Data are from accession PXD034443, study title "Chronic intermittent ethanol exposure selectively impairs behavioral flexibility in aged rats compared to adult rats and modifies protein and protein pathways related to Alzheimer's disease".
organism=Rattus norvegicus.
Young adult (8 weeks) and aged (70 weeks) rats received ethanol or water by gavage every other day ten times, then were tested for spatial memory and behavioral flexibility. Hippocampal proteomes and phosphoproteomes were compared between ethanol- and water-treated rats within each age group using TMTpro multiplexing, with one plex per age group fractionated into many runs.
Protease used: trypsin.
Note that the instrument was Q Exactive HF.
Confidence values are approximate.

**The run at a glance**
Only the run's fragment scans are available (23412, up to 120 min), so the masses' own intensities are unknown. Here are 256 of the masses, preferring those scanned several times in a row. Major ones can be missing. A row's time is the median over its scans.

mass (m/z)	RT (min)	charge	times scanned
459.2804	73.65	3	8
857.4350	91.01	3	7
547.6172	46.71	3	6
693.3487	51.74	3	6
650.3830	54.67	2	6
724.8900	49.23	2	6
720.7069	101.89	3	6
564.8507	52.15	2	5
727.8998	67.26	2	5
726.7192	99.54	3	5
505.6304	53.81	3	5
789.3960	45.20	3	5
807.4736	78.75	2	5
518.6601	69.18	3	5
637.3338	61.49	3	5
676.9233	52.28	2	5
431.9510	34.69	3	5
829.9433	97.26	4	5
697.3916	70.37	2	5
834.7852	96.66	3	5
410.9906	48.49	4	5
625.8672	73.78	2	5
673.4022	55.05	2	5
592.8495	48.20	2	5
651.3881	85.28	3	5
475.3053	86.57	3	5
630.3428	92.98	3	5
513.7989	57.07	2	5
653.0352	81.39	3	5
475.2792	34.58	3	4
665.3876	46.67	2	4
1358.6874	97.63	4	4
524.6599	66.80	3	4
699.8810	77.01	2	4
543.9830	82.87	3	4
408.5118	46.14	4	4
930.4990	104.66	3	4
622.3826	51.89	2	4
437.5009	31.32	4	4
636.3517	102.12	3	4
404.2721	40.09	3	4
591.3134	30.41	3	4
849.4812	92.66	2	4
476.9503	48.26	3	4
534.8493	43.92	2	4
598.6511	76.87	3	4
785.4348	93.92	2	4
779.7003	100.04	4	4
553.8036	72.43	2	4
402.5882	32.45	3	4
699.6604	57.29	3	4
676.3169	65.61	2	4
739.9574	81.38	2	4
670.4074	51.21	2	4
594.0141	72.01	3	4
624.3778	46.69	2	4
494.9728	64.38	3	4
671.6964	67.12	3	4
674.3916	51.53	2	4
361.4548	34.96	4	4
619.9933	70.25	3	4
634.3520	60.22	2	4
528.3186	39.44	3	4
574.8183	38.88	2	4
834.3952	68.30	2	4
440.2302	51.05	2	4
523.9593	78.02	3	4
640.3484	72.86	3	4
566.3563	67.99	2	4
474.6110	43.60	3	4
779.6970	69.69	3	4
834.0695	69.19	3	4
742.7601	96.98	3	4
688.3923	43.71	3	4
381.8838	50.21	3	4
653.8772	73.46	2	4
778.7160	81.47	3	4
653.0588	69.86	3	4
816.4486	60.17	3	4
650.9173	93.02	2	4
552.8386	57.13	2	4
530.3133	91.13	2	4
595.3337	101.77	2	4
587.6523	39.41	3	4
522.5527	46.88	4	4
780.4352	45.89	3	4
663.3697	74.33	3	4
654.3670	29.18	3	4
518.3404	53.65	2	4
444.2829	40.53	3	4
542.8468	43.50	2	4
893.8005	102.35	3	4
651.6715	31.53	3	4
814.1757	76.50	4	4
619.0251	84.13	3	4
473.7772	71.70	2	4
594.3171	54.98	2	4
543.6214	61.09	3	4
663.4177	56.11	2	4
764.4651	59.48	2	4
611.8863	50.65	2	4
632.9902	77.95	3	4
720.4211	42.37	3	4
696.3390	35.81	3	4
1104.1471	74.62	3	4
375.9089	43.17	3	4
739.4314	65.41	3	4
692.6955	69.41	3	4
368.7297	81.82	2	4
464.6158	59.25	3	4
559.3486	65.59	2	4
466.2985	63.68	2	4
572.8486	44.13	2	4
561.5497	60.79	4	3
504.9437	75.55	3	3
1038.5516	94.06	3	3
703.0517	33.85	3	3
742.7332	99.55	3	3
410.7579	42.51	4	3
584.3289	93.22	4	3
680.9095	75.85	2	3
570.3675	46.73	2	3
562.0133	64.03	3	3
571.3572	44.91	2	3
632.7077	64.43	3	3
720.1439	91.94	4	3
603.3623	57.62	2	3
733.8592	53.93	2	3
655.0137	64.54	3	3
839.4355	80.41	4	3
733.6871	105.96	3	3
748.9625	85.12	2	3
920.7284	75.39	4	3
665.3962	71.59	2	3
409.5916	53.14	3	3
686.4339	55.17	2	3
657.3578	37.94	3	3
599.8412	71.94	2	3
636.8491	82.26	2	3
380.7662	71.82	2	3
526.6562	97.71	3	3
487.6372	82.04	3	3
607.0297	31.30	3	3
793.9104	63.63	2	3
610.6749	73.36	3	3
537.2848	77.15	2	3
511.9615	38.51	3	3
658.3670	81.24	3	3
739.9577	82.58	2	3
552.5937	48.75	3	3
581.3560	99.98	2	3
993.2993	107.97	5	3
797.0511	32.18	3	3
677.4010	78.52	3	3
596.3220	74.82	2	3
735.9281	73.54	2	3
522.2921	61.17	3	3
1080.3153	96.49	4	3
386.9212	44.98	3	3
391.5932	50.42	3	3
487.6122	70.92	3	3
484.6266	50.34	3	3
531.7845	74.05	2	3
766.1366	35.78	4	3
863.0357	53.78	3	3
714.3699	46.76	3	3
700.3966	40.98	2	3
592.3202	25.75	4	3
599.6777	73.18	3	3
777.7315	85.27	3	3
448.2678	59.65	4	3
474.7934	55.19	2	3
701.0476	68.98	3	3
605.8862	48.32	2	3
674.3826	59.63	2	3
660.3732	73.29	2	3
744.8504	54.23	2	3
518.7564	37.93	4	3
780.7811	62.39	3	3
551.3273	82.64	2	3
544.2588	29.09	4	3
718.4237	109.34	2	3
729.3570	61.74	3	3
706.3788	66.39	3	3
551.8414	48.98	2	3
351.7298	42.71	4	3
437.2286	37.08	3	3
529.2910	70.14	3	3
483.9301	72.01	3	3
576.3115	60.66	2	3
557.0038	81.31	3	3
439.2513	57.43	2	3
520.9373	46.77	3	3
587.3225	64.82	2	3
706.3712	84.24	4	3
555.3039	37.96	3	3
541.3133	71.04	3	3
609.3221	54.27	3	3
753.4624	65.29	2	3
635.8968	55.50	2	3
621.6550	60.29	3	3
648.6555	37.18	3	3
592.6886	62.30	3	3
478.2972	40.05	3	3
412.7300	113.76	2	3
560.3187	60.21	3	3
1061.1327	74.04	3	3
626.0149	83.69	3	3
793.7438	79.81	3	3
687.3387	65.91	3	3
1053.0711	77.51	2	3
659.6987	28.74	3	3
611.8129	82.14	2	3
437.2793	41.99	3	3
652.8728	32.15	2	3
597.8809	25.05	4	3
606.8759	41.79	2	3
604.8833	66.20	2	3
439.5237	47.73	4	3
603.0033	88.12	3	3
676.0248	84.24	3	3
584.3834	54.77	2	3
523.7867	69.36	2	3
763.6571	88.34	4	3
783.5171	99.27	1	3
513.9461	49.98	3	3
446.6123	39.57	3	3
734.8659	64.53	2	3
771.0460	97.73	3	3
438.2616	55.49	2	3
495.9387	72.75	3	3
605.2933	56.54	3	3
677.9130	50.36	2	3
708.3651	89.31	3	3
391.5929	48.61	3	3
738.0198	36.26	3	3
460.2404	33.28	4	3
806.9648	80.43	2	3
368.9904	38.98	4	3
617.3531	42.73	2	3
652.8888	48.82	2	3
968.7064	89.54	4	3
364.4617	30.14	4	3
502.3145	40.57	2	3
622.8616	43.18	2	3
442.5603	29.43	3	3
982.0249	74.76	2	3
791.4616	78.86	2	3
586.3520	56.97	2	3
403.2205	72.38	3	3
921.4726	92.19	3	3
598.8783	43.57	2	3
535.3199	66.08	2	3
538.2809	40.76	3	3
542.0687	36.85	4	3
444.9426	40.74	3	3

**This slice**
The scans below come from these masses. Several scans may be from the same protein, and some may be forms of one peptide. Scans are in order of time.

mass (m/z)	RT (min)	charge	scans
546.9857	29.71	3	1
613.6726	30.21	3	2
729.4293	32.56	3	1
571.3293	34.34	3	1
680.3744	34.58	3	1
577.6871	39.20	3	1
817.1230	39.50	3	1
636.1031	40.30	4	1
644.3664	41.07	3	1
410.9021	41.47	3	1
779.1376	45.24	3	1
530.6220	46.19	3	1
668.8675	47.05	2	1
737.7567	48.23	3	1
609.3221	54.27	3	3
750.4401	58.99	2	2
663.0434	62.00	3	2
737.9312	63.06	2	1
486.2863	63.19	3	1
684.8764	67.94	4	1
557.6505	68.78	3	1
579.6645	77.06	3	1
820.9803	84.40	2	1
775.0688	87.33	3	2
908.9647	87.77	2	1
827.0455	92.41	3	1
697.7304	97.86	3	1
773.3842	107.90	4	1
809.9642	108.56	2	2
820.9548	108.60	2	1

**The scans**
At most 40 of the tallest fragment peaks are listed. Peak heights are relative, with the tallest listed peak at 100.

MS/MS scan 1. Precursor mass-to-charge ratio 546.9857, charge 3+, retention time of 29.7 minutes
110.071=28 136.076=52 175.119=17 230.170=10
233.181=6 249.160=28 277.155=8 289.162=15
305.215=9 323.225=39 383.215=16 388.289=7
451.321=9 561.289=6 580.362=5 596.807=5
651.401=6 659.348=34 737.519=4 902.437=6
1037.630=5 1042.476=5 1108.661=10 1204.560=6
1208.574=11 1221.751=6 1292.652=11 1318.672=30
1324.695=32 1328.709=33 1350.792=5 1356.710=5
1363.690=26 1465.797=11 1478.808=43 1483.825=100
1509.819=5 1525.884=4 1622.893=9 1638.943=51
Candidate peptides:
1) [TMTpro]-K[TMTpro]QDGAIENR 90%
Source protein: Plasma membrane calcium-transporting ATPase 1 (Atp2b1, P11505)
Matched peaks: 175.119 y1, 289.162 y2, 305.215 cleaved tag, 659.348 y6, 737.519 b1, 902.437 y8, 1037.630 b4, 1108.661 b5, 1221.751 b6, 1350.792 b7, 1638.943 p

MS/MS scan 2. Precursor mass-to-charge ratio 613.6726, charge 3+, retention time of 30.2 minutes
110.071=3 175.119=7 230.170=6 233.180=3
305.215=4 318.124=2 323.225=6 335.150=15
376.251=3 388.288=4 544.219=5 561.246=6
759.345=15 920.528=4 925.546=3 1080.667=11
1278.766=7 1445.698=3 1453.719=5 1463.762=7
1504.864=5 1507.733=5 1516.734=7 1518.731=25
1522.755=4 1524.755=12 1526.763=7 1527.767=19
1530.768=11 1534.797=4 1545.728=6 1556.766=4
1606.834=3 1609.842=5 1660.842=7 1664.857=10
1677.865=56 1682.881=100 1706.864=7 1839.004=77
Candidate peptides:
1) [TMTpro]-AGSQK[TMTpro]PTPEC[Carbamidomethyl]R 99%
Source protein: Neuronal tyrosine-phosphorylated phosphoinositide-3-kinase adaptor 1 (Nyap1, D3ZDP7)
Matched peaks: 175.119 y1, 305.215 cleaved tag, 318.124 y2-NH3, 335.150 y2, 376.251 b1, 544.219 y4-NH3, 561.246 y4, 759.345 y6, 1080.667 b5, 1278.766 b7, 1463.762 y10, 1504.864 b9, 1839.004 p

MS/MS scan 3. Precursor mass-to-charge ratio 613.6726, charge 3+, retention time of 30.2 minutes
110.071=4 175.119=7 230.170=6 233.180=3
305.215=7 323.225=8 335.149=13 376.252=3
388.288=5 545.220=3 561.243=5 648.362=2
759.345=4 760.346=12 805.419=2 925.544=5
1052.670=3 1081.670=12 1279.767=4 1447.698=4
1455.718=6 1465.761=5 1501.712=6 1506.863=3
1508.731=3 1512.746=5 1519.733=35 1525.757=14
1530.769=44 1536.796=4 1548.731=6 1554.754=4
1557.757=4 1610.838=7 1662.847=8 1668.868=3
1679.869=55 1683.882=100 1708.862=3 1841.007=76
The same precursor as scan 2 and at about the same time. Recurring here: that scan's b1, y1, y2, y4 and y6.
Candidate peptides:
1) [TMTpro]-AGSQK[TMTpro]PTPEC[Carbamidomethyl]R 90%
Source protein: Neuronal tyrosine-phosphorylated phosphoinositide-3-kinase adaptor 1 (Nyap1, D3ZDP7)
Matched peaks: 175.119 y1, 305.215 cleaved tag, 335.149 y2, 376.252 b1, 561.243 y4, 648.362 b4, 759.345 y6

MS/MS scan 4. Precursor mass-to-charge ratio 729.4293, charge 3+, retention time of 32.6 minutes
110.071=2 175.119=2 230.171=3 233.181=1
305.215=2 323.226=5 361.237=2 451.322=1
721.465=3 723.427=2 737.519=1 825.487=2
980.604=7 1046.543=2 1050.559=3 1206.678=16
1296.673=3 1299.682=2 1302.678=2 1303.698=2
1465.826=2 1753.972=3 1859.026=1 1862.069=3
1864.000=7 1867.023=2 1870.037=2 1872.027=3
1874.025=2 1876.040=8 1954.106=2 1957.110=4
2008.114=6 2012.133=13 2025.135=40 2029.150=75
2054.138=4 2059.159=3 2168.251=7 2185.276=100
Candidate peptides:
1) [TMTpro]-K[TMTpro]QDGAIEN[Deamidated]RNK[TMTpro] 35%
Source protein: Plasma membrane calcium-transporting ATPase 1 (Atp2b1, P11505), if the peptide is right
Matched peaks: 305.215 cleaved tag, 361.237 y3++, 451.322 y1, 721.465 y3, 723.427 p-H2O+++, 737.519 b1, 980.604 b3, 1206.678 y8, 1303.698 y9-H2O, 1465.826 b8

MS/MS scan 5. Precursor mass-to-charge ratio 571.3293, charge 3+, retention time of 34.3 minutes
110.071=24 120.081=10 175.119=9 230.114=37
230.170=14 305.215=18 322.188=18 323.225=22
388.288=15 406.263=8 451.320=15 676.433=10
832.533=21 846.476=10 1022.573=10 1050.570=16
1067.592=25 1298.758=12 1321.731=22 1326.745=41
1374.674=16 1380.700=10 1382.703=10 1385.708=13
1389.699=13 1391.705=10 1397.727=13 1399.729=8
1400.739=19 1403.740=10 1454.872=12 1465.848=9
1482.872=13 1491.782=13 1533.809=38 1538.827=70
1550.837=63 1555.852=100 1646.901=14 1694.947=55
Candidate peptides:
1) [TMTpro]-RQQEGFK[TMTpro]PN 50%
Source protein: Paraspeckle component 1 (Pspc1, Q4KLH4), if the peptide is right
Matched peaks: 120.081 immonium F, 230.114 y2, 305.215 cleaved tag, 846.476 b4, 1022.573 a6, 1050.570 b6, 1454.872 a7, 1465.848 b7-NH3, 1482.872 b7

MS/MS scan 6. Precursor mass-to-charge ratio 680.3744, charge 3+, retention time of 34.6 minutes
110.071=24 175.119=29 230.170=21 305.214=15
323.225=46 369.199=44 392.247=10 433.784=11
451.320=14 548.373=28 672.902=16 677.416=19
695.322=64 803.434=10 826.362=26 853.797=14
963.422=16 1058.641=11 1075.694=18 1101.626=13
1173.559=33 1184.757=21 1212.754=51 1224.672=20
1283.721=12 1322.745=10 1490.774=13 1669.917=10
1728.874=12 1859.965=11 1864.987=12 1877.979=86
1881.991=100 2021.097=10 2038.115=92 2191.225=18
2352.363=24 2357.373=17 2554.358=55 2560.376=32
Candidate peptides:
1) [TMTpro]-EK[TMTpro]PLHMPGGDGHR 99%
Source protein: Anion exchange protein 3 (Slc4a3, P23348)
Matched peaks: 110.071 immonium H, 175.119 y1, 305.214 cleaved tag, 369.199 y3, 433.784 b2++, 672.902 b6++, 695.322 y7, 803.434 y12++, 826.362 y8, 963.422 y9, 1173.559 y11, 1864.987 b12

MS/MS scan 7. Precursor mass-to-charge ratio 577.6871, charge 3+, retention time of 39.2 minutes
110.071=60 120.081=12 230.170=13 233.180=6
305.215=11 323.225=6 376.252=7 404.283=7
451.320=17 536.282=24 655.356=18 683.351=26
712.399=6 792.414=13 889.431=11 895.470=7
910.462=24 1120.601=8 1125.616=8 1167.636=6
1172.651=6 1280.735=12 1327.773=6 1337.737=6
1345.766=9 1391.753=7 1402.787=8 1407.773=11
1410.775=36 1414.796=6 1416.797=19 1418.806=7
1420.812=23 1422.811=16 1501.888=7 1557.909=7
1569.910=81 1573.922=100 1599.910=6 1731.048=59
Candidate peptides:
1) [TMTpro]-VK[TMTpro]DDVDK[TMTpro] 35%
2) [TMTpro]-VK[TMTpro]AEEDK[TMTpro] 25%
Matched peaks, taking the likeliest candidate: 305.215 cleaved tag, 404.283 b1, 451.320 y1, 895.470 y5, 1280.735 b6, 1327.773 y6, 1731.048 p

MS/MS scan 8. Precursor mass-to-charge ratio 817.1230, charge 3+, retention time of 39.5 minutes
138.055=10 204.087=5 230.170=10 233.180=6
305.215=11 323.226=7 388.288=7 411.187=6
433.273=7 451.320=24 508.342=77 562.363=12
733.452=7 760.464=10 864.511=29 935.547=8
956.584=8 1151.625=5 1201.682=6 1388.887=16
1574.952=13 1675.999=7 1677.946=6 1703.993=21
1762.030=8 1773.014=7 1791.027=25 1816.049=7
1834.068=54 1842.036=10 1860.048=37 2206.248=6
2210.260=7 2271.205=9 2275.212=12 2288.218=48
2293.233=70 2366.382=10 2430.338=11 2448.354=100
Candidate peptides:
1) [TMTpro]-TRPTPVK[TMTpro]GEESC[Trioxidation]GK[TMTpro] 90%
Source protein: Leucine-rich repeat-containing protein 7 (Lrrc7, P70587)
Matched peaks: 305.215 cleaved tag, 451.320 y1, 508.342 y2, 562.363 b2, 760.464 b4, 956.584 b6, 1388.887 b7, 1574.952 b9, 1675.999 a10, 1703.993 b10, 1773.014 b11-H2O, 1791.027 b11

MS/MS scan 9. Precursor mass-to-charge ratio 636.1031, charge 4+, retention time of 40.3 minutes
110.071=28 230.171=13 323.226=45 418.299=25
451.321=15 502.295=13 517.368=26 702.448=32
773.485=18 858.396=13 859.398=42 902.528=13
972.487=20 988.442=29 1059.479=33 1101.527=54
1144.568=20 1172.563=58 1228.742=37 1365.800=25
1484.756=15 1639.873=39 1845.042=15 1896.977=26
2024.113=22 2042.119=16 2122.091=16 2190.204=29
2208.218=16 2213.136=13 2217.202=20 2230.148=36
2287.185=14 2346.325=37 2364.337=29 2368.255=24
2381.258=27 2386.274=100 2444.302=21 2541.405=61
Candidate peptides:
1) [TMTpro]-LVQGAEGGC[Carbamidomethyl]HSEK[TMTpro]EK[TMTpro] 99%
Source protein: HID1 domain containing (Hid1, D4A0C3)
Matched peaks: 110.071 immonium H, 418.299 b1, 451.321 y1, 517.368 b2, 702.448 b4, 773.485 b5, 902.528 b6, 1228.742 y5, 1365.800 y6, 1639.873 y9, 1896.977 y12, 2541.405 p

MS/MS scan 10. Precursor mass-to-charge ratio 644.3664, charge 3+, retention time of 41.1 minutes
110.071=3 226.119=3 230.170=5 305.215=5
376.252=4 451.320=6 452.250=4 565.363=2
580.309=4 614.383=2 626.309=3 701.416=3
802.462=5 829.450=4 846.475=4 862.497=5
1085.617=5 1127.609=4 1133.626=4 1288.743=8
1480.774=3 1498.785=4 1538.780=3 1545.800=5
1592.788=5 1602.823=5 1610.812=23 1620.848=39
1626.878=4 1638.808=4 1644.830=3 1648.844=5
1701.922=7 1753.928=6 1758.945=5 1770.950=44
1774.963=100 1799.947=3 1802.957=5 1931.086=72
Candidate peptides:
1) [TMTpro]-AGQERPSVTSYK[TMTpro] 90%
Source protein: Anaphase promoting complex subunit 7 (Anapc7, D3ZIT4)
Matched peaks: 305.215 cleaved tag, 376.252 b1, 451.320 y1, 614.383 y2, 701.416 y3, 802.462 y4, 829.450 b5-NH3, 846.475 b5, 1085.617 y7, 1480.774 b11, 1931.086 p

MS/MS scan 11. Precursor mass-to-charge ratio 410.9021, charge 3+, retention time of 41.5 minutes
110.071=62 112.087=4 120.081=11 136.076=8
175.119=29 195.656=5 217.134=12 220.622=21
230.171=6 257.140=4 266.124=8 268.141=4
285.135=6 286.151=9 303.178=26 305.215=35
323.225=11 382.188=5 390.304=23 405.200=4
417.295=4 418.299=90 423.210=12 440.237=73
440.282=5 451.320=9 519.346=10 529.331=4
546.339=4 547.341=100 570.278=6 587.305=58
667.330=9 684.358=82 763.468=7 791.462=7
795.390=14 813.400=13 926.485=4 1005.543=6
Candidate peptides:
1) [TMTpro]-LEPFHQR 99%
Source protein: RBR-type E3 ubiquitin transferase (Rnf31, E9PU29)
Matched peaks: 110.071 immonium H, 112.087 immonium R-NH3, 120.081 immonium F, 175.119 y1, 220.622 y3++, 257.140 internal-FH-CO, 266.124 internal-HQ, 285.135 internal-FH, 286.151 y2-NH3, 303.178 y2, 305.215 cleaved tag, 382.188 internal-PFH, 390.304 a1, 418.299 b1, 423.210 y3-NH3, 440.237 y3, 519.346 a2, 529.331 b2-H2O, 547.341 b2, 570.278 y4-NH3, 587.305 y4, 667.330 y5-NH3, 684.358 y5, 763.468 a4, 791.462 b4, 795.390 y6-H2O, 813.400 y6

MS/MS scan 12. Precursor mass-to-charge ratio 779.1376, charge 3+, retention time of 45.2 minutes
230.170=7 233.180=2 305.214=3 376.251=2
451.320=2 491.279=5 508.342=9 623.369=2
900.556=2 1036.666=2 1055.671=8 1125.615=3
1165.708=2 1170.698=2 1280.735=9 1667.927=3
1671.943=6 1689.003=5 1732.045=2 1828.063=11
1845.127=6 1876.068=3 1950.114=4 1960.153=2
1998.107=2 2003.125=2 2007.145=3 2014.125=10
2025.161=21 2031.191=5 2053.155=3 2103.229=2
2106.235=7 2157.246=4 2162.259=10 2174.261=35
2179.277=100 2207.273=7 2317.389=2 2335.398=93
Candidate peptides:
1) [TMTpro]-ADIK[TMTpro]EDK[TMTpro]DGK[TMTpro] 99%
Source protein: Myelin expression factor 2 (Myef2, A0A0G2K402)
Matched peaks: 305.214 cleaved tag, 376.251 b1, 451.320 y1, 491.279 b2, 508.342 y2, 623.369 y3, 1036.666 b4, 1055.671 y4, 1165.708 b5, 1170.698 y5, 1280.735 b6, 1732.045 y7, 1828.063 b8, 1845.127 y8, 1960.153 y9, 2335.398 p

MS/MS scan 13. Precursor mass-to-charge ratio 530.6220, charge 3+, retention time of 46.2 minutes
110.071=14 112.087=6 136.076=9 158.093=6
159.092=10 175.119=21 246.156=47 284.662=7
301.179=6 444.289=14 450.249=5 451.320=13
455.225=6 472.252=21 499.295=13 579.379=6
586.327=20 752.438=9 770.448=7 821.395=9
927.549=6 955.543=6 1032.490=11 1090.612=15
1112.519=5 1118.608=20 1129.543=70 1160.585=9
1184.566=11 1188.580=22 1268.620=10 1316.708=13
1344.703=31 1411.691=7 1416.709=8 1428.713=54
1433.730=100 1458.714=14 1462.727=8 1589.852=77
Candidate peptides:
1) [TMTpro]-RPPNWYPEAR 99%
Source protein: ATP-dependent RNA helicase SUPV3L1, mitochondrial (Supv3l1, Q5EBA1)
Matched peaks: 112.087 immonium R-NH3, 136.076 immonium Y, 158.093 y1-NH3, 159.092 immonium W, 175.119 y1, 246.156 y2, 455.225 y4-NH3, 472.252 y4, 752.438 b4-NH3, 821.395 y6, 927.549 a5, 955.543 b5, 1032.490 y8, 1090.612 a6, 1112.519 y9-NH3, 1118.608 b6, 1129.543 y9, 1316.708 a8, 1344.703 b8, 1589.852 p

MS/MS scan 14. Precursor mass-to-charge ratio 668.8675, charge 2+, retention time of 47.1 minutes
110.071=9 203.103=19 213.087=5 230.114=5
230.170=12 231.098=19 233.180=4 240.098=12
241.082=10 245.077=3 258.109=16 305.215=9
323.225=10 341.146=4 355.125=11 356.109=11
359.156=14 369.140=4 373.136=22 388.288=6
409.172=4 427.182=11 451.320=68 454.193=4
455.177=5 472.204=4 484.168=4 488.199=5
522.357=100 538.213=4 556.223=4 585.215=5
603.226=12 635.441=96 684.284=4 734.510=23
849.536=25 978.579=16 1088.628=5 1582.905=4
Candidate peptides:
1) TEQEDVLAK[TMTpro] 99%
Source protein: 3',5'-cyclic-AMP phosphodiesterase 4D (Pde4d, P14270)
Matched peaks: 203.103 a2, 213.087 b2-H2O, 230.114 internal-EQ-CO, 231.098 b2, 240.098 internal-EQ-H2O, 245.077 internal-ED, 258.109 internal-EQ, 305.215 cleaved tag, 341.146 b3-H2O, 355.125 internal-QED-H2O, 359.156 b3, 373.136 internal-QED, 451.320 y1, 472.204 internal-QEDV, 488.199 b4, 522.357 y2, 585.215 b5-H2O, 603.226 b5, 635.441 y3, 684.284 b6-H2O, 734.510 y4, 849.536 y5, 978.579 y6, 1088.628 y7-H2O

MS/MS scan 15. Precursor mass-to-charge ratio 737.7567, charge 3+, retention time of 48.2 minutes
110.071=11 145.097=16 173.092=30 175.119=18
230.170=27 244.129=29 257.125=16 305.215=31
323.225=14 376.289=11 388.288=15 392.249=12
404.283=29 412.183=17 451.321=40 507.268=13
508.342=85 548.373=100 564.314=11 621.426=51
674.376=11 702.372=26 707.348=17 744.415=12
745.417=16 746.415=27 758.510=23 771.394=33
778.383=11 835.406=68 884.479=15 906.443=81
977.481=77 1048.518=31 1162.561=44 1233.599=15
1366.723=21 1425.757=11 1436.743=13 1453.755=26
Candidate peptides:
1) [TMTpro]-DK[TMTpro]DNGNNSPLPK[TMTpro] 90%
Source protein: Family with sequence similarity 117, member B (Fam117b, F1M8D5)
Matched peaks: 305.215 cleaved tag, 392.249 a1, 451.321 y1, 548.373 y2, 758.510 y4, 1366.723 b7, 1425.757 a8, 1453.755 b8

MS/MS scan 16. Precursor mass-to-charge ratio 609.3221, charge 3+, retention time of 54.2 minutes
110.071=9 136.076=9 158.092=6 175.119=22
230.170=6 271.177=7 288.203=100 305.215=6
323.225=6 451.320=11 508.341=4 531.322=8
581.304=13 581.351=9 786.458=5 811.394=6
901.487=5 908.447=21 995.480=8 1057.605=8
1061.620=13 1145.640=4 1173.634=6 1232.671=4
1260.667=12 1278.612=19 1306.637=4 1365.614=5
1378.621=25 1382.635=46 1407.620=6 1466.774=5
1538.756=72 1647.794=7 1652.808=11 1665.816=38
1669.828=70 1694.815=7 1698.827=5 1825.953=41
Candidate peptides:
1) [TMTpro]-SRPWSPSASYDLR 99%
Source protein: Anion exchange protein 3 (Slc4a3, P23348)
Matched peaks: 136.076 immonium Y, 158.092 y1-NH3, 175.119 y1, 271.177 y2-NH3, 288.203 y2, 305.215 cleaved tag, 531.322 b2-NH3, 811.394 y7, 901.487 b5-NH3, 908.447 y8, 995.480 y9, 1145.640 a8, 1173.634 b8, 1232.671 a9, 1260.667 b9, 1278.612 y11, 1538.756 b11, 1825.953 p

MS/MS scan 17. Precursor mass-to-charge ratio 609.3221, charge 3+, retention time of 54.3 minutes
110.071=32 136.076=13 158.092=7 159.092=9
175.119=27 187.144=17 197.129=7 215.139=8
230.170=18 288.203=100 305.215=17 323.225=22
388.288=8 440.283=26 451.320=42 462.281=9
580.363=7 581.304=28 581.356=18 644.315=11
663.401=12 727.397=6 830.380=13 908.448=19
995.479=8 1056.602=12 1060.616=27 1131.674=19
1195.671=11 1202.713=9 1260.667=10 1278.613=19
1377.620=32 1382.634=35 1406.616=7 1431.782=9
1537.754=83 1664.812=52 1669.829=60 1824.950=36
The same precursor as scan 16 and at about the same time. The peaks in common include scan 16's b9, y1, y2, y8, y9 and y11.
Candidate peptides:
1) [TMTpro]-SRPWSPSASYDLR 99%
Source protein: Anion exchange protein 3 (Slc4a3, P23348)
Matched peaks: 136.076 immonium Y, 158.092 y1-NH3, 159.092 immonium W, 175.119 y1, 288.203 y2, 305.215 cleaved tag, 908.448 y8, 995.479 y9, 1260.667 b9, 1278.613 y11

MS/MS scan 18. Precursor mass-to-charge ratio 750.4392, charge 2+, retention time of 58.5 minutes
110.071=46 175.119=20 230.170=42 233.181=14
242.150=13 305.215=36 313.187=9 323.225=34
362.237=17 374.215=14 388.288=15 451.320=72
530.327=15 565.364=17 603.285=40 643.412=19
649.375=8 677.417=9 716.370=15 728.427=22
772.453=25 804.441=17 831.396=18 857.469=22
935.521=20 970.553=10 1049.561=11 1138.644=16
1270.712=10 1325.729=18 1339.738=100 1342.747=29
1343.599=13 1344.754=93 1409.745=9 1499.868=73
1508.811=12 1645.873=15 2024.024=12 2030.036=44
Candidate peptides:
1) [TMTpro]-GPALEYNK[TMTpro] 99%
Source protein: Immunoglobulin-like domain containing receptor 2 (Ildr2, D3ZGJ1)
Matched peaks: 305.215 cleaved tag, 362.237 b1, 451.320 y1, 530.327 b3, 565.364 y2, 643.412 b4, 728.427 y3, 772.453 b5, 857.469 y4, 935.521 b6, 970.553 y5, 1049.561 b7, 1138.644 y7, 1499.868 p

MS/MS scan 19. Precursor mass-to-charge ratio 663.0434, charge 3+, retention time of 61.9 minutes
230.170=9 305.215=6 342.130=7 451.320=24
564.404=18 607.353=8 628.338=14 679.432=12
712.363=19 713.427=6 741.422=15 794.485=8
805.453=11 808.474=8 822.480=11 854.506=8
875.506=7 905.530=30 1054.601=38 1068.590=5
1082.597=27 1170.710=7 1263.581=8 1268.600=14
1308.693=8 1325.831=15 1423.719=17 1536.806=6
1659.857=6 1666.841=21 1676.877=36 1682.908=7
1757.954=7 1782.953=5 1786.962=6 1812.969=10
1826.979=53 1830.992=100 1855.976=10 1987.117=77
Candidate peptides:
1) [TMTpro]-RYPTPYPEDLK[TMTpro] 99%
Source protein: Leucine-rich repeat-containing protein 7 (Lrrc7, P70587)
Matched peaks: 305.215 cleaved tag, 342.130 internal-PED, 451.320 y1, 564.404 y2, 607.353 b2-NH3, 679.432 y3, 712.363 b9++, 794.485 a4, 805.453 b4-NH3, 808.474 y4, 822.480 b4, 905.530 y5, 1054.601 a6, 1068.590 y6, 1082.597 b6, 1308.693 b8, 1423.719 b9, 1536.806 b10, 1987.117 p

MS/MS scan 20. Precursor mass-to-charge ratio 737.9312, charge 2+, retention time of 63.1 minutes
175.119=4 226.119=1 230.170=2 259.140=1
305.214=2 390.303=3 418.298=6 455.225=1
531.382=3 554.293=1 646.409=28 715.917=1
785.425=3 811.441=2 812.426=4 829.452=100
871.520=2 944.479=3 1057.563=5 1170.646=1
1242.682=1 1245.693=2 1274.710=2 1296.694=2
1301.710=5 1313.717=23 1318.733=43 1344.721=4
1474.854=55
Candidate peptides:
1) [TMTpro]-LIDPQTQVTR 99%
Source protein: Adaptor protein, phosphotyrosine interacting with PH domain and leucine zipper 1 (Appl1, D3ZWA8)
Matched peaks: 175.119 y1, 226.119 internal-PQ, 259.140 y2-NH3, 305.214 cleaved tag, 390.303 a1, 418.298 b1, 455.225 internal-PQTQ, 531.382 b2, 554.293 internal-PQTQV, 646.409 b3, 811.441 y7-H2O, 812.426 y7-NH3, 829.452 y7, 871.520 b5, 944.479 y8, 1057.563 y9, 1474.854 p

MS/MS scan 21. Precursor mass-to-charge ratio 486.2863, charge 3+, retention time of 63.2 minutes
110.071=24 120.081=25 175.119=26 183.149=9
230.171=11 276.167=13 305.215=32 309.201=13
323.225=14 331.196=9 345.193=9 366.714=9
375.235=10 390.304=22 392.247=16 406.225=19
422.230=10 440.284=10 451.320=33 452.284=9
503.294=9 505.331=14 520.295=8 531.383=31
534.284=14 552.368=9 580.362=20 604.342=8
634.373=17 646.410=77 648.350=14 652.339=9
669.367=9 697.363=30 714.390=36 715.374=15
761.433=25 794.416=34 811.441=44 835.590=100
Candidate peptides:
1) [TMTpro]-LIDPQT[Dehydrated]QVTR 50%
Source protein: Adaptor protein, phosphotyrosine interacting with PH domain and leucine zipper 1 (Appl1, D3ZWA8), if the peptide is right
Matched peaks: 175.119 y1, 276.167 y2, 305.215 cleaved tag, 375.235 y3, 390.304 a1, 406.225 y7++, 503.294 y4, 531.383 b2, 646.410 b3, 697.363 y6-NH3, 714.390 y6, 794.416 y7-NH3, 811.441 y7

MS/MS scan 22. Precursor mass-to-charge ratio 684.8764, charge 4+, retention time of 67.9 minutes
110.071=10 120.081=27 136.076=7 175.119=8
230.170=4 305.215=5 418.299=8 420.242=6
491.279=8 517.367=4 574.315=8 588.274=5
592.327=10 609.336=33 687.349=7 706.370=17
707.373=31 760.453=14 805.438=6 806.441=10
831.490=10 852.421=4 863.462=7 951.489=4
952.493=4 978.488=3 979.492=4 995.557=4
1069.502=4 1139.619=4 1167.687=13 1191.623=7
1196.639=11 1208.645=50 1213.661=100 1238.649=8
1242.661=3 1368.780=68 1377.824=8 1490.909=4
Candidate peptides:
1) [TMTpro]-SLDK[TMTpro]DPLLLSGTHVM[Oxidation]EGSGR 90%
Source protein: Plasma membrane calcium-transporting ATPase 1 (Atp2b1, P11505)
Matched peaks: 110.071 immonium H, 175.119 y1, 305.215 cleaved tag, 588.274 y6-CH4SO, 1069.502 y11-CH4SO, 1167.687 b5, 1377.824 b7, 1490.909 b8

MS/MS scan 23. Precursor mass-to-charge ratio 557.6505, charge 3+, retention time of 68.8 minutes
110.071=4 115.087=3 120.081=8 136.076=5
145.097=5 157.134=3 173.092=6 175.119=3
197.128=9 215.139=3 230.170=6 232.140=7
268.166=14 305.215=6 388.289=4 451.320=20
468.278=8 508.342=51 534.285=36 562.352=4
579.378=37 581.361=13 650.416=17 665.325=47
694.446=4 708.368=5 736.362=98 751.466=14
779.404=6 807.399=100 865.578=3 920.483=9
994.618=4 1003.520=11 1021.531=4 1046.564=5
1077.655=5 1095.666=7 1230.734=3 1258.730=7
Candidate peptides:
1) [TMTpro]-NDMAALTAAGK[TMTpro] 99%
Source protein: ATP synthase F(1) complex subunit gamma, mitochondrial (Atp5f1c, P35435)
Matched peaks: 145.097 internal-TA-CO, 173.092 internal-TA, 197.128 internal-LT-H2O, 215.139 internal-LT, 305.215 cleaved tag, 451.320 y1, 508.342 y2, 534.285 b2, 562.352 y3-NH3, 579.378 y3, 650.416 y4, 665.325 b3, 708.368 a4, 736.362 b4, 751.466 y5, 779.404 a5, 807.399 b5, 920.483 b6, 1003.520 b7-H2O, 1021.531 b7

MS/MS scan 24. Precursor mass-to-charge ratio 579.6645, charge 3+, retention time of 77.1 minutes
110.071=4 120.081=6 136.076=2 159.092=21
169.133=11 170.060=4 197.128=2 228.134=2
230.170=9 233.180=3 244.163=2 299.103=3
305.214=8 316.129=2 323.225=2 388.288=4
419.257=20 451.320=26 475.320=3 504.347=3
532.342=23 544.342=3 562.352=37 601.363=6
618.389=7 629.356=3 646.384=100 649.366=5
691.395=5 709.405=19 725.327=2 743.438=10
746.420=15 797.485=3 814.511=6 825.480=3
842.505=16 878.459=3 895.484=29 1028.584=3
Candidate peptides:
1) [TMTpro]-NLNPVWEEK[TMTpro] 99%
Source protein: Protein unc-13 homolog B (Unc13b, Q62769) (or a close relative)
Matched peaks: 159.092 immonium W, 169.133 internal-PV-CO, 197.128 internal-PV, 228.134 internal-LN, 305.214 cleaved tag, 316.129 internal-WE, 419.257 b1, 451.320 y1, 504.347 a2, 532.342 b2, 562.352 y2-H2O, 618.389 a3, 629.356 b3-NH3, 646.384 b3, 691.395 y3-H2O, 709.405 y3, 743.438 b4, 814.511 a5, 825.480 b5-NH3, 842.505 b5, 878.459 y4-NH3, 895.484 y4, 1028.584 b6

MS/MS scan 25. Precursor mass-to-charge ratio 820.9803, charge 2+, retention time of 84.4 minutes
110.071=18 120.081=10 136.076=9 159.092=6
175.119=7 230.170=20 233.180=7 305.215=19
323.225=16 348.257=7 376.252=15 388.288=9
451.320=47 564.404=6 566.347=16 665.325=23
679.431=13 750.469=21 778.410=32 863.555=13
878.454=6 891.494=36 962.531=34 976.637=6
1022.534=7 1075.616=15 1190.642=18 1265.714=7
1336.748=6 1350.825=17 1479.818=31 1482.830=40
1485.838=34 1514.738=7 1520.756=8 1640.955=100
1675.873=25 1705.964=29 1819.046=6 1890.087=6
Candidate peptides:
1) [TMTpro]-AC[Carbamidomethyl]ELLAIDK[TMTpro] 99%
Source protein: DNA fragmentation factor subunit alpha (Dffa, A0ABK0LL66)
Matched peaks: 305.215 cleaved tag, 348.257 a1, 376.252 b1, 451.320 y1, 566.347 y2, 665.325 b3, 679.431 y3, 750.469 y4, 778.410 b4, 863.555 y5, 891.494 b5, 962.531 b6, 976.637 y6, 1075.616 b7, 1190.642 b8, 1265.714 y8, 1640.955 p

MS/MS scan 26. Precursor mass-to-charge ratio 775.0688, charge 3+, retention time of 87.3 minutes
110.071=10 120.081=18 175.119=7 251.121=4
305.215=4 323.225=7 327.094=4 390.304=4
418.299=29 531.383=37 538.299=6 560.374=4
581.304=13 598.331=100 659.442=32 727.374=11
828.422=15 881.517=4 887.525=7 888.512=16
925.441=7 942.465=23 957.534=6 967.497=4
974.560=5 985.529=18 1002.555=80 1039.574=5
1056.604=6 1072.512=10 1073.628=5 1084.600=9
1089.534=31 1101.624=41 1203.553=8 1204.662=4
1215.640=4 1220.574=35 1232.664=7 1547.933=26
Candidate peptides:
1) [TMTpro]-LLQDNNVMFNTEPPAGTR with an M+2 precursor 99%
Source protein: RBR-type E3 ubiquitin transferase (Rnf31, E9PU29)
Matched peaks: 120.081 immonium F, 175.119 y1, 305.215 cleaved tag, 390.304 a1, 418.299 b1, 531.383 b2, 581.304 y6-NH3, 598.331 y6, 659.442 b3, 727.374 y7, 828.422 y8, 888.512 b5, 925.441 y9-NH3, 942.465 y9, 974.560 a6, 985.529 b6-NH3, 1002.555 b6, 1072.512 y10-NH3, 1073.628 a7, 1084.600 b7-NH3, 1089.534 y10, 1101.624 b7, 1203.553 y11-NH3, 1204.662 a8, 1215.640 b8-NH3, 1220.574 y11, 1232.664 b8

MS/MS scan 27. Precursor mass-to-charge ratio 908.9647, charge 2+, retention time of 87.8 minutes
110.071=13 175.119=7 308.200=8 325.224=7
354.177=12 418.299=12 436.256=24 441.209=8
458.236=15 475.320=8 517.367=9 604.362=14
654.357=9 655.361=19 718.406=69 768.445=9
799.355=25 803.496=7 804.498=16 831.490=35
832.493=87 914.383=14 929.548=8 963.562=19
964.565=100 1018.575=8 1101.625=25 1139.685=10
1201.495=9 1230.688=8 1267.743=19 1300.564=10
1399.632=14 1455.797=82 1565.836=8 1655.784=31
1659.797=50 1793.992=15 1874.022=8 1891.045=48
Candidate peptides:
1) [TMTpro]-LVVTADDFGYC[Carbamidomethyl]PR 90%
Source protein: Carbohydrate deacetylase (Ydjc, G3V683)
Matched peaks: 175.119 y1, 418.299 b1, 517.367 b2, 799.355 y6, 914.383 y7, 1018.575 b7, 1201.495 y10, 1300.564 y11, 1399.632 y12

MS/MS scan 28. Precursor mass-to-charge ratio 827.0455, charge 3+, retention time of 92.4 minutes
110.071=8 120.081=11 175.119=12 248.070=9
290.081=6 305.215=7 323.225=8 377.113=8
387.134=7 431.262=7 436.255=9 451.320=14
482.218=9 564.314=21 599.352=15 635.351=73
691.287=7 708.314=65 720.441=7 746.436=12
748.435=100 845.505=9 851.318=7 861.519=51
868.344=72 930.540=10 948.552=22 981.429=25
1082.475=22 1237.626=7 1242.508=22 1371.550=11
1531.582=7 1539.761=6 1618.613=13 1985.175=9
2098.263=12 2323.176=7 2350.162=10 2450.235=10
Candidate peptides:
1) [TMTpro]-MQALISC[Carbamidomethyl]EC[Carbamidomethyl]TIC[Carbamidomethyl]PEC[Carbamidomethyl]FR 99%
Source protein: RBR-type E3 ubiquitin transferase (Rnf31, E9PU29)
Matched peaks: 120.081 immonium F, 175.119 y1, 248.070 internal-SC[Carbamidomethyl], 290.081 internal-C[Carbamidomethyl]E, 305.215 cleaved tag, 377.113 internal-SC[Carbamidomethyl]E, 387.134 internal-C[Carbamidomethyl]PE, 436.255 b1, 482.218 y3, 564.314 b2, 635.351 b3, 691.287 y5-NH3, 708.314 y5, 720.441 a4, 748.435 b4, 851.318 y6-NH3, 861.519 b5, 868.344 y6, 930.540 b6-H2O, 948.552 b6, 981.429 y7, 1082.475 y8, 1237.626 b8, 1242.508 y9, 1371.550 y10, 1531.582 y11, 1618.613 y12

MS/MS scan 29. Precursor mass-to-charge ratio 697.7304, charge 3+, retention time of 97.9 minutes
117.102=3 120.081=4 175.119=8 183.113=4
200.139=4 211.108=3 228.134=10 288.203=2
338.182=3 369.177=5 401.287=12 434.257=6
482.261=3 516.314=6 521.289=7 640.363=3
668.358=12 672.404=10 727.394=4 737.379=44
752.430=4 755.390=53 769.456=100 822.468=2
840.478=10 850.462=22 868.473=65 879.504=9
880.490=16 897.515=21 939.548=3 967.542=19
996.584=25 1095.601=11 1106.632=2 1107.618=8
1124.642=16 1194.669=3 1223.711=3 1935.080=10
Candidate peptides:
1) [TMTpro]-ESFSLVQVQPGVDIIR 99%
Source protein: Large proline-rich protein BAG6 (Bag6, Q6MG49)
Matched peaks: 120.081 immonium F, 175.119 y1, 200.139 internal-VQ-CO, 228.134 internal-VQ, 288.203 y2, 369.177 internal-PGVD, 401.287 y3, 434.257 b1, 482.261 internal-PGVDI, 516.314 y4, 521.289 b2, 640.363 a3, 668.358 b3, 672.404 y6, 727.394 a4, 737.379 b4-H2O, 752.430 y7-NH3, 755.390 b4, 769.456 y7, 840.478 a5, 850.462 b5-H2O, 868.473 b5, 879.504 y8-H2O, 880.490 y8-NH3, 897.515 y8, 939.548 a6, 967.542 b6, 996.584 y9, 1095.601 b7, 1106.632 y10-H2O, 1107.618 y10-NH3, 1124.642 y10, 1194.669 b8, 1223.711 y11

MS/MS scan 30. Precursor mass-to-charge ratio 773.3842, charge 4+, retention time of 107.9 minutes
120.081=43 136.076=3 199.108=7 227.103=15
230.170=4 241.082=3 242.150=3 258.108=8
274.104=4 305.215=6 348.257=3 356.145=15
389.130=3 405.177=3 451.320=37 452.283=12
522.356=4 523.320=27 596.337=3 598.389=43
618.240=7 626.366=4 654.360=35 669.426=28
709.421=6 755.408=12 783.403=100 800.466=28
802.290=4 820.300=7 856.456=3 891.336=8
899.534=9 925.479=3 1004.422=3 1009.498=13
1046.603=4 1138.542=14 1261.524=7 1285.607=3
Candidate peptides:
1) [TMTpro]-FAMEPEEFDSDALQEFVMAFK[TMTpro] with an M+1 precursor 99%
Source protein: Protein disulfide-isomerase A4 (Pdia4, P38659)
Matched peaks: 120.081 immonium F, 199.108 internal-EP-CO, 227.103 internal-EP, 242.150 internal-LQ, 258.108 internal-QE, 274.104 internal-SDA, 305.215 cleaved tag, 356.145 internal-EPE, 389.130 internal-DSDA, 405.177 internal-QEF, 451.320 y1, 452.283 b1, 523.320 b2, 598.389 y2, 618.240 internal-PEEFD, 626.366 a3, 654.360 b3, 669.426 y3, 755.408 a4, 783.403 b4, 800.466 y4, 899.534 y5, 1009.498 b6, 1046.603 y6, 1138.542 b7, 1285.607 b8

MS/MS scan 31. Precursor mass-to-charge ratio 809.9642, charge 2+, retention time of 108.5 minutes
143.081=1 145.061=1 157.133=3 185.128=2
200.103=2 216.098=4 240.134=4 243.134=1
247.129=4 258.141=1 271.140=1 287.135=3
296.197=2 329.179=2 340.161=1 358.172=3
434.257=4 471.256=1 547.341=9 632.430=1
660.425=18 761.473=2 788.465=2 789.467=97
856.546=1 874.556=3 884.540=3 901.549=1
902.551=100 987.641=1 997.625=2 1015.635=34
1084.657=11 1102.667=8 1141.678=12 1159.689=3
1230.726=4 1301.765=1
Candidate peptides:
1) [TMTpro]-ELIEIISGAAALD 99%
Source protein: ATP synthase F(1) complex subunit gamma, mitochondrial (Atp5f1c, P35435)
Matched peaks: 143.081 internal-AA, 145.061 internal-SG, 157.133 internal-AL-CO, 185.128 internal-AL, 200.103 internal-GAA, 216.098 internal-SGA, 243.134 internal-IE, 247.129 y2, 271.140 internal-GAAA, 287.135 internal-SGAA, 434.257 b1, 547.341 b2, 632.430 a3, 660.425 b3, 761.473 a4, 789.467 b4, 874.556 a5, 884.540 b5-H2O, 902.551 b5, 987.641 a6, 997.625 b6-H2O, 1015.635 b6, 1084.657 b7-H2O, 1102.667 b7, 1141.678 b8-H2O, 1159.689 b8, 1230.726 b9, 1301.765 b10

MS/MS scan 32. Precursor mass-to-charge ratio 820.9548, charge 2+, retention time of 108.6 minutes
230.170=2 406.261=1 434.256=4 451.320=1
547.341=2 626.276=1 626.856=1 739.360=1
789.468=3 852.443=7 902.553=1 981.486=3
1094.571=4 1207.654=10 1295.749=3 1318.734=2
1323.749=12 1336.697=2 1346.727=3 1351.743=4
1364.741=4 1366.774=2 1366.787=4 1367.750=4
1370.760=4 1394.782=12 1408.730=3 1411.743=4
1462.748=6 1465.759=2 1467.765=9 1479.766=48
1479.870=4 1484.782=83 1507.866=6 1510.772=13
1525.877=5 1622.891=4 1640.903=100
Candidate peptides: unassigned

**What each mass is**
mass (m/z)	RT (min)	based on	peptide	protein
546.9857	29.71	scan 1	[TMTpro]-K[TMTpro]QDGAIENR	Atp2b1
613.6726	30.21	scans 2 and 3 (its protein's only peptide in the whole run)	[TMTpro]-AGSQK[TMTpro]PTPEC[Carbamidomethyl]R	Nyap1 (rests on one peptide)
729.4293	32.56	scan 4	[TMTpro]-K[TMTpro]QDGAIEN[Deamidated]RNK[TMTpro] (only a guess)	Atp2b1, if the peptide is right
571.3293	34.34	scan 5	[TMTpro]-RQQEGFK[TMTpro]PN (uncertain)	Pspc1, if the peptide is right
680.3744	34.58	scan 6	[TMTpro]-EK[TMTpro]PLHMPGGDGHR	Slc4a3
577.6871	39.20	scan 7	[TMTpro]-VK[TMTpro]DDVDK[TMTpro] (only a guess)	-
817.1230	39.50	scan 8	[TMTpro]-TRPTPVK[TMTpro]GEESC[Trioxidation]GK[TMTpro]	Lrrc7
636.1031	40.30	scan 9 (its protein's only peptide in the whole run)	[TMTpro]-LVQGAEGGC[Carbamidomethyl]HSEK[TMTpro]EK[TMTpro]	Hid1 (rests on one peptide)
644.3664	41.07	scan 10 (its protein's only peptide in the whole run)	[TMTpro]-AGQERPSVTSYK[TMTpro]	Anapc7 (rests on one peptide)
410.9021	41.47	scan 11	[TMTpro]-LEPFHQR	Rnf31
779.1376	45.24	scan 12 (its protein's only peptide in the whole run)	[TMTpro]-ADIK[TMTpro]EDK[TMTpro]DGK[TMTpro]	Myef2 (rests on one peptide)
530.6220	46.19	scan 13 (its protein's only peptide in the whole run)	[TMTpro]-RPPNWYPEAR	Supv3l1 (rests on one peptide)
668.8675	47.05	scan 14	TEQEDVLAK[TMTpro]	Pde4d
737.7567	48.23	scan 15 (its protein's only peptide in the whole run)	[TMTpro]-DK[TMTpro]DNGNNSPLPK[TMTpro]	Fam117b (rests on one peptide)
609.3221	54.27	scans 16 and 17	[TMTpro]-SRPWSPSASYDLR	Slc4a3
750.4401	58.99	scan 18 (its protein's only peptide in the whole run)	[TMTpro]-GPALEYNK[TMTpro]	Ildr2 (rests on one peptide)
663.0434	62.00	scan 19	[TMTpro]-RYPTPYPEDLK[TMTpro]	Lrrc7
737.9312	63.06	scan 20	[TMTpro]-LIDPQTQVTR	Appl1
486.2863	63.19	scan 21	[TMTpro]-LIDPQT[Dehydrated]QVTR (only a guess)	Appl1, if the peptide is right
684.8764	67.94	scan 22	[TMTpro]-SLDK[TMTpro]DPLLLSGTHVM[Oxidation]EGSGR	Atp2b1
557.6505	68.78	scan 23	[TMTpro]-NDMAALTAAGK[TMTpro]	Atp5f1c
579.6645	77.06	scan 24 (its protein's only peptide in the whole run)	[TMTpro]-NLNPVWEEK[TMTpro]	Unc13b (or a close relative) (rests on one peptide)
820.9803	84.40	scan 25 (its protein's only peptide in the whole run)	[TMTpro]-AC[Carbamidomethyl]ELLAIDK[TMTpro]	Dffa (rests on one peptide)
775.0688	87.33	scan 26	[TMTpro]-LLQDNNVMFNTEPPAGTR with an M+2 precursor	Rnf31
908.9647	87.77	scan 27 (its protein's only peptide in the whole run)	[TMTpro]-LVVTADDFGYC[Carbamidomethyl]PR	Ydjc (rests on one peptide)
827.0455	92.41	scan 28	[TMTpro]-MQALISC[Carbamidomethyl]EC[Carbamidomethyl]TIC[Carbamidomethyl]PEC[Carbamidomethyl]FR	Rnf31
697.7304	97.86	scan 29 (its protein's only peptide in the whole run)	[TMTpro]-ESFSLVQVQPGVDIIR	Bag6 (rests on one peptide)
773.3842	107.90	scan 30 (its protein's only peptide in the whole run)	[TMTpro]-FAMEPEEFDSDALQEFVMAFK[TMTpro] with an M+1 precursor	Pdia4 (rests on one peptide)
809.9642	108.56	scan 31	[TMTpro]-ELIEIISGAAALD	Atp5f1c
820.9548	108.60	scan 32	unlabelled	-

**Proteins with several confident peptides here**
- Scans 1 and 22: 2 peptides of Plasma membrane calcium-transporting ATPase 1 (Atp2b1, P11505). These scans cover residues 253-272 and 312-320 of its 1220 residues. Scan 4 may belong here too.
- Scans 6, 16 and 17: 2 peptides of Anion exchange protein 3 (Slc4a3, P23348). These scans cover residues 220-232 and 486-498 of its 1227 residues.
- Scans 8 and 19: 2 peptides of Leucine-rich repeat-containing protein 7 (Lrrc7, P70587). These scans cover residues 567-577 and 1252-1265 of its 1490 residues.
- Scans 11, 26 and 28: 3 peptides of RBR-type E3 ubiquitin transferase (Rnf31, E9PU29). These scans cover residues 607-613, 701-717 and 935-952 of its 1062 residues.
- Scans 23 and 31: 2 peptides of ATP synthase F(1) complex subunit gamma, mitochondrial (Atp5f1c, P35435). These scans cover residues 91-101 and 261-273 of its 273 residues.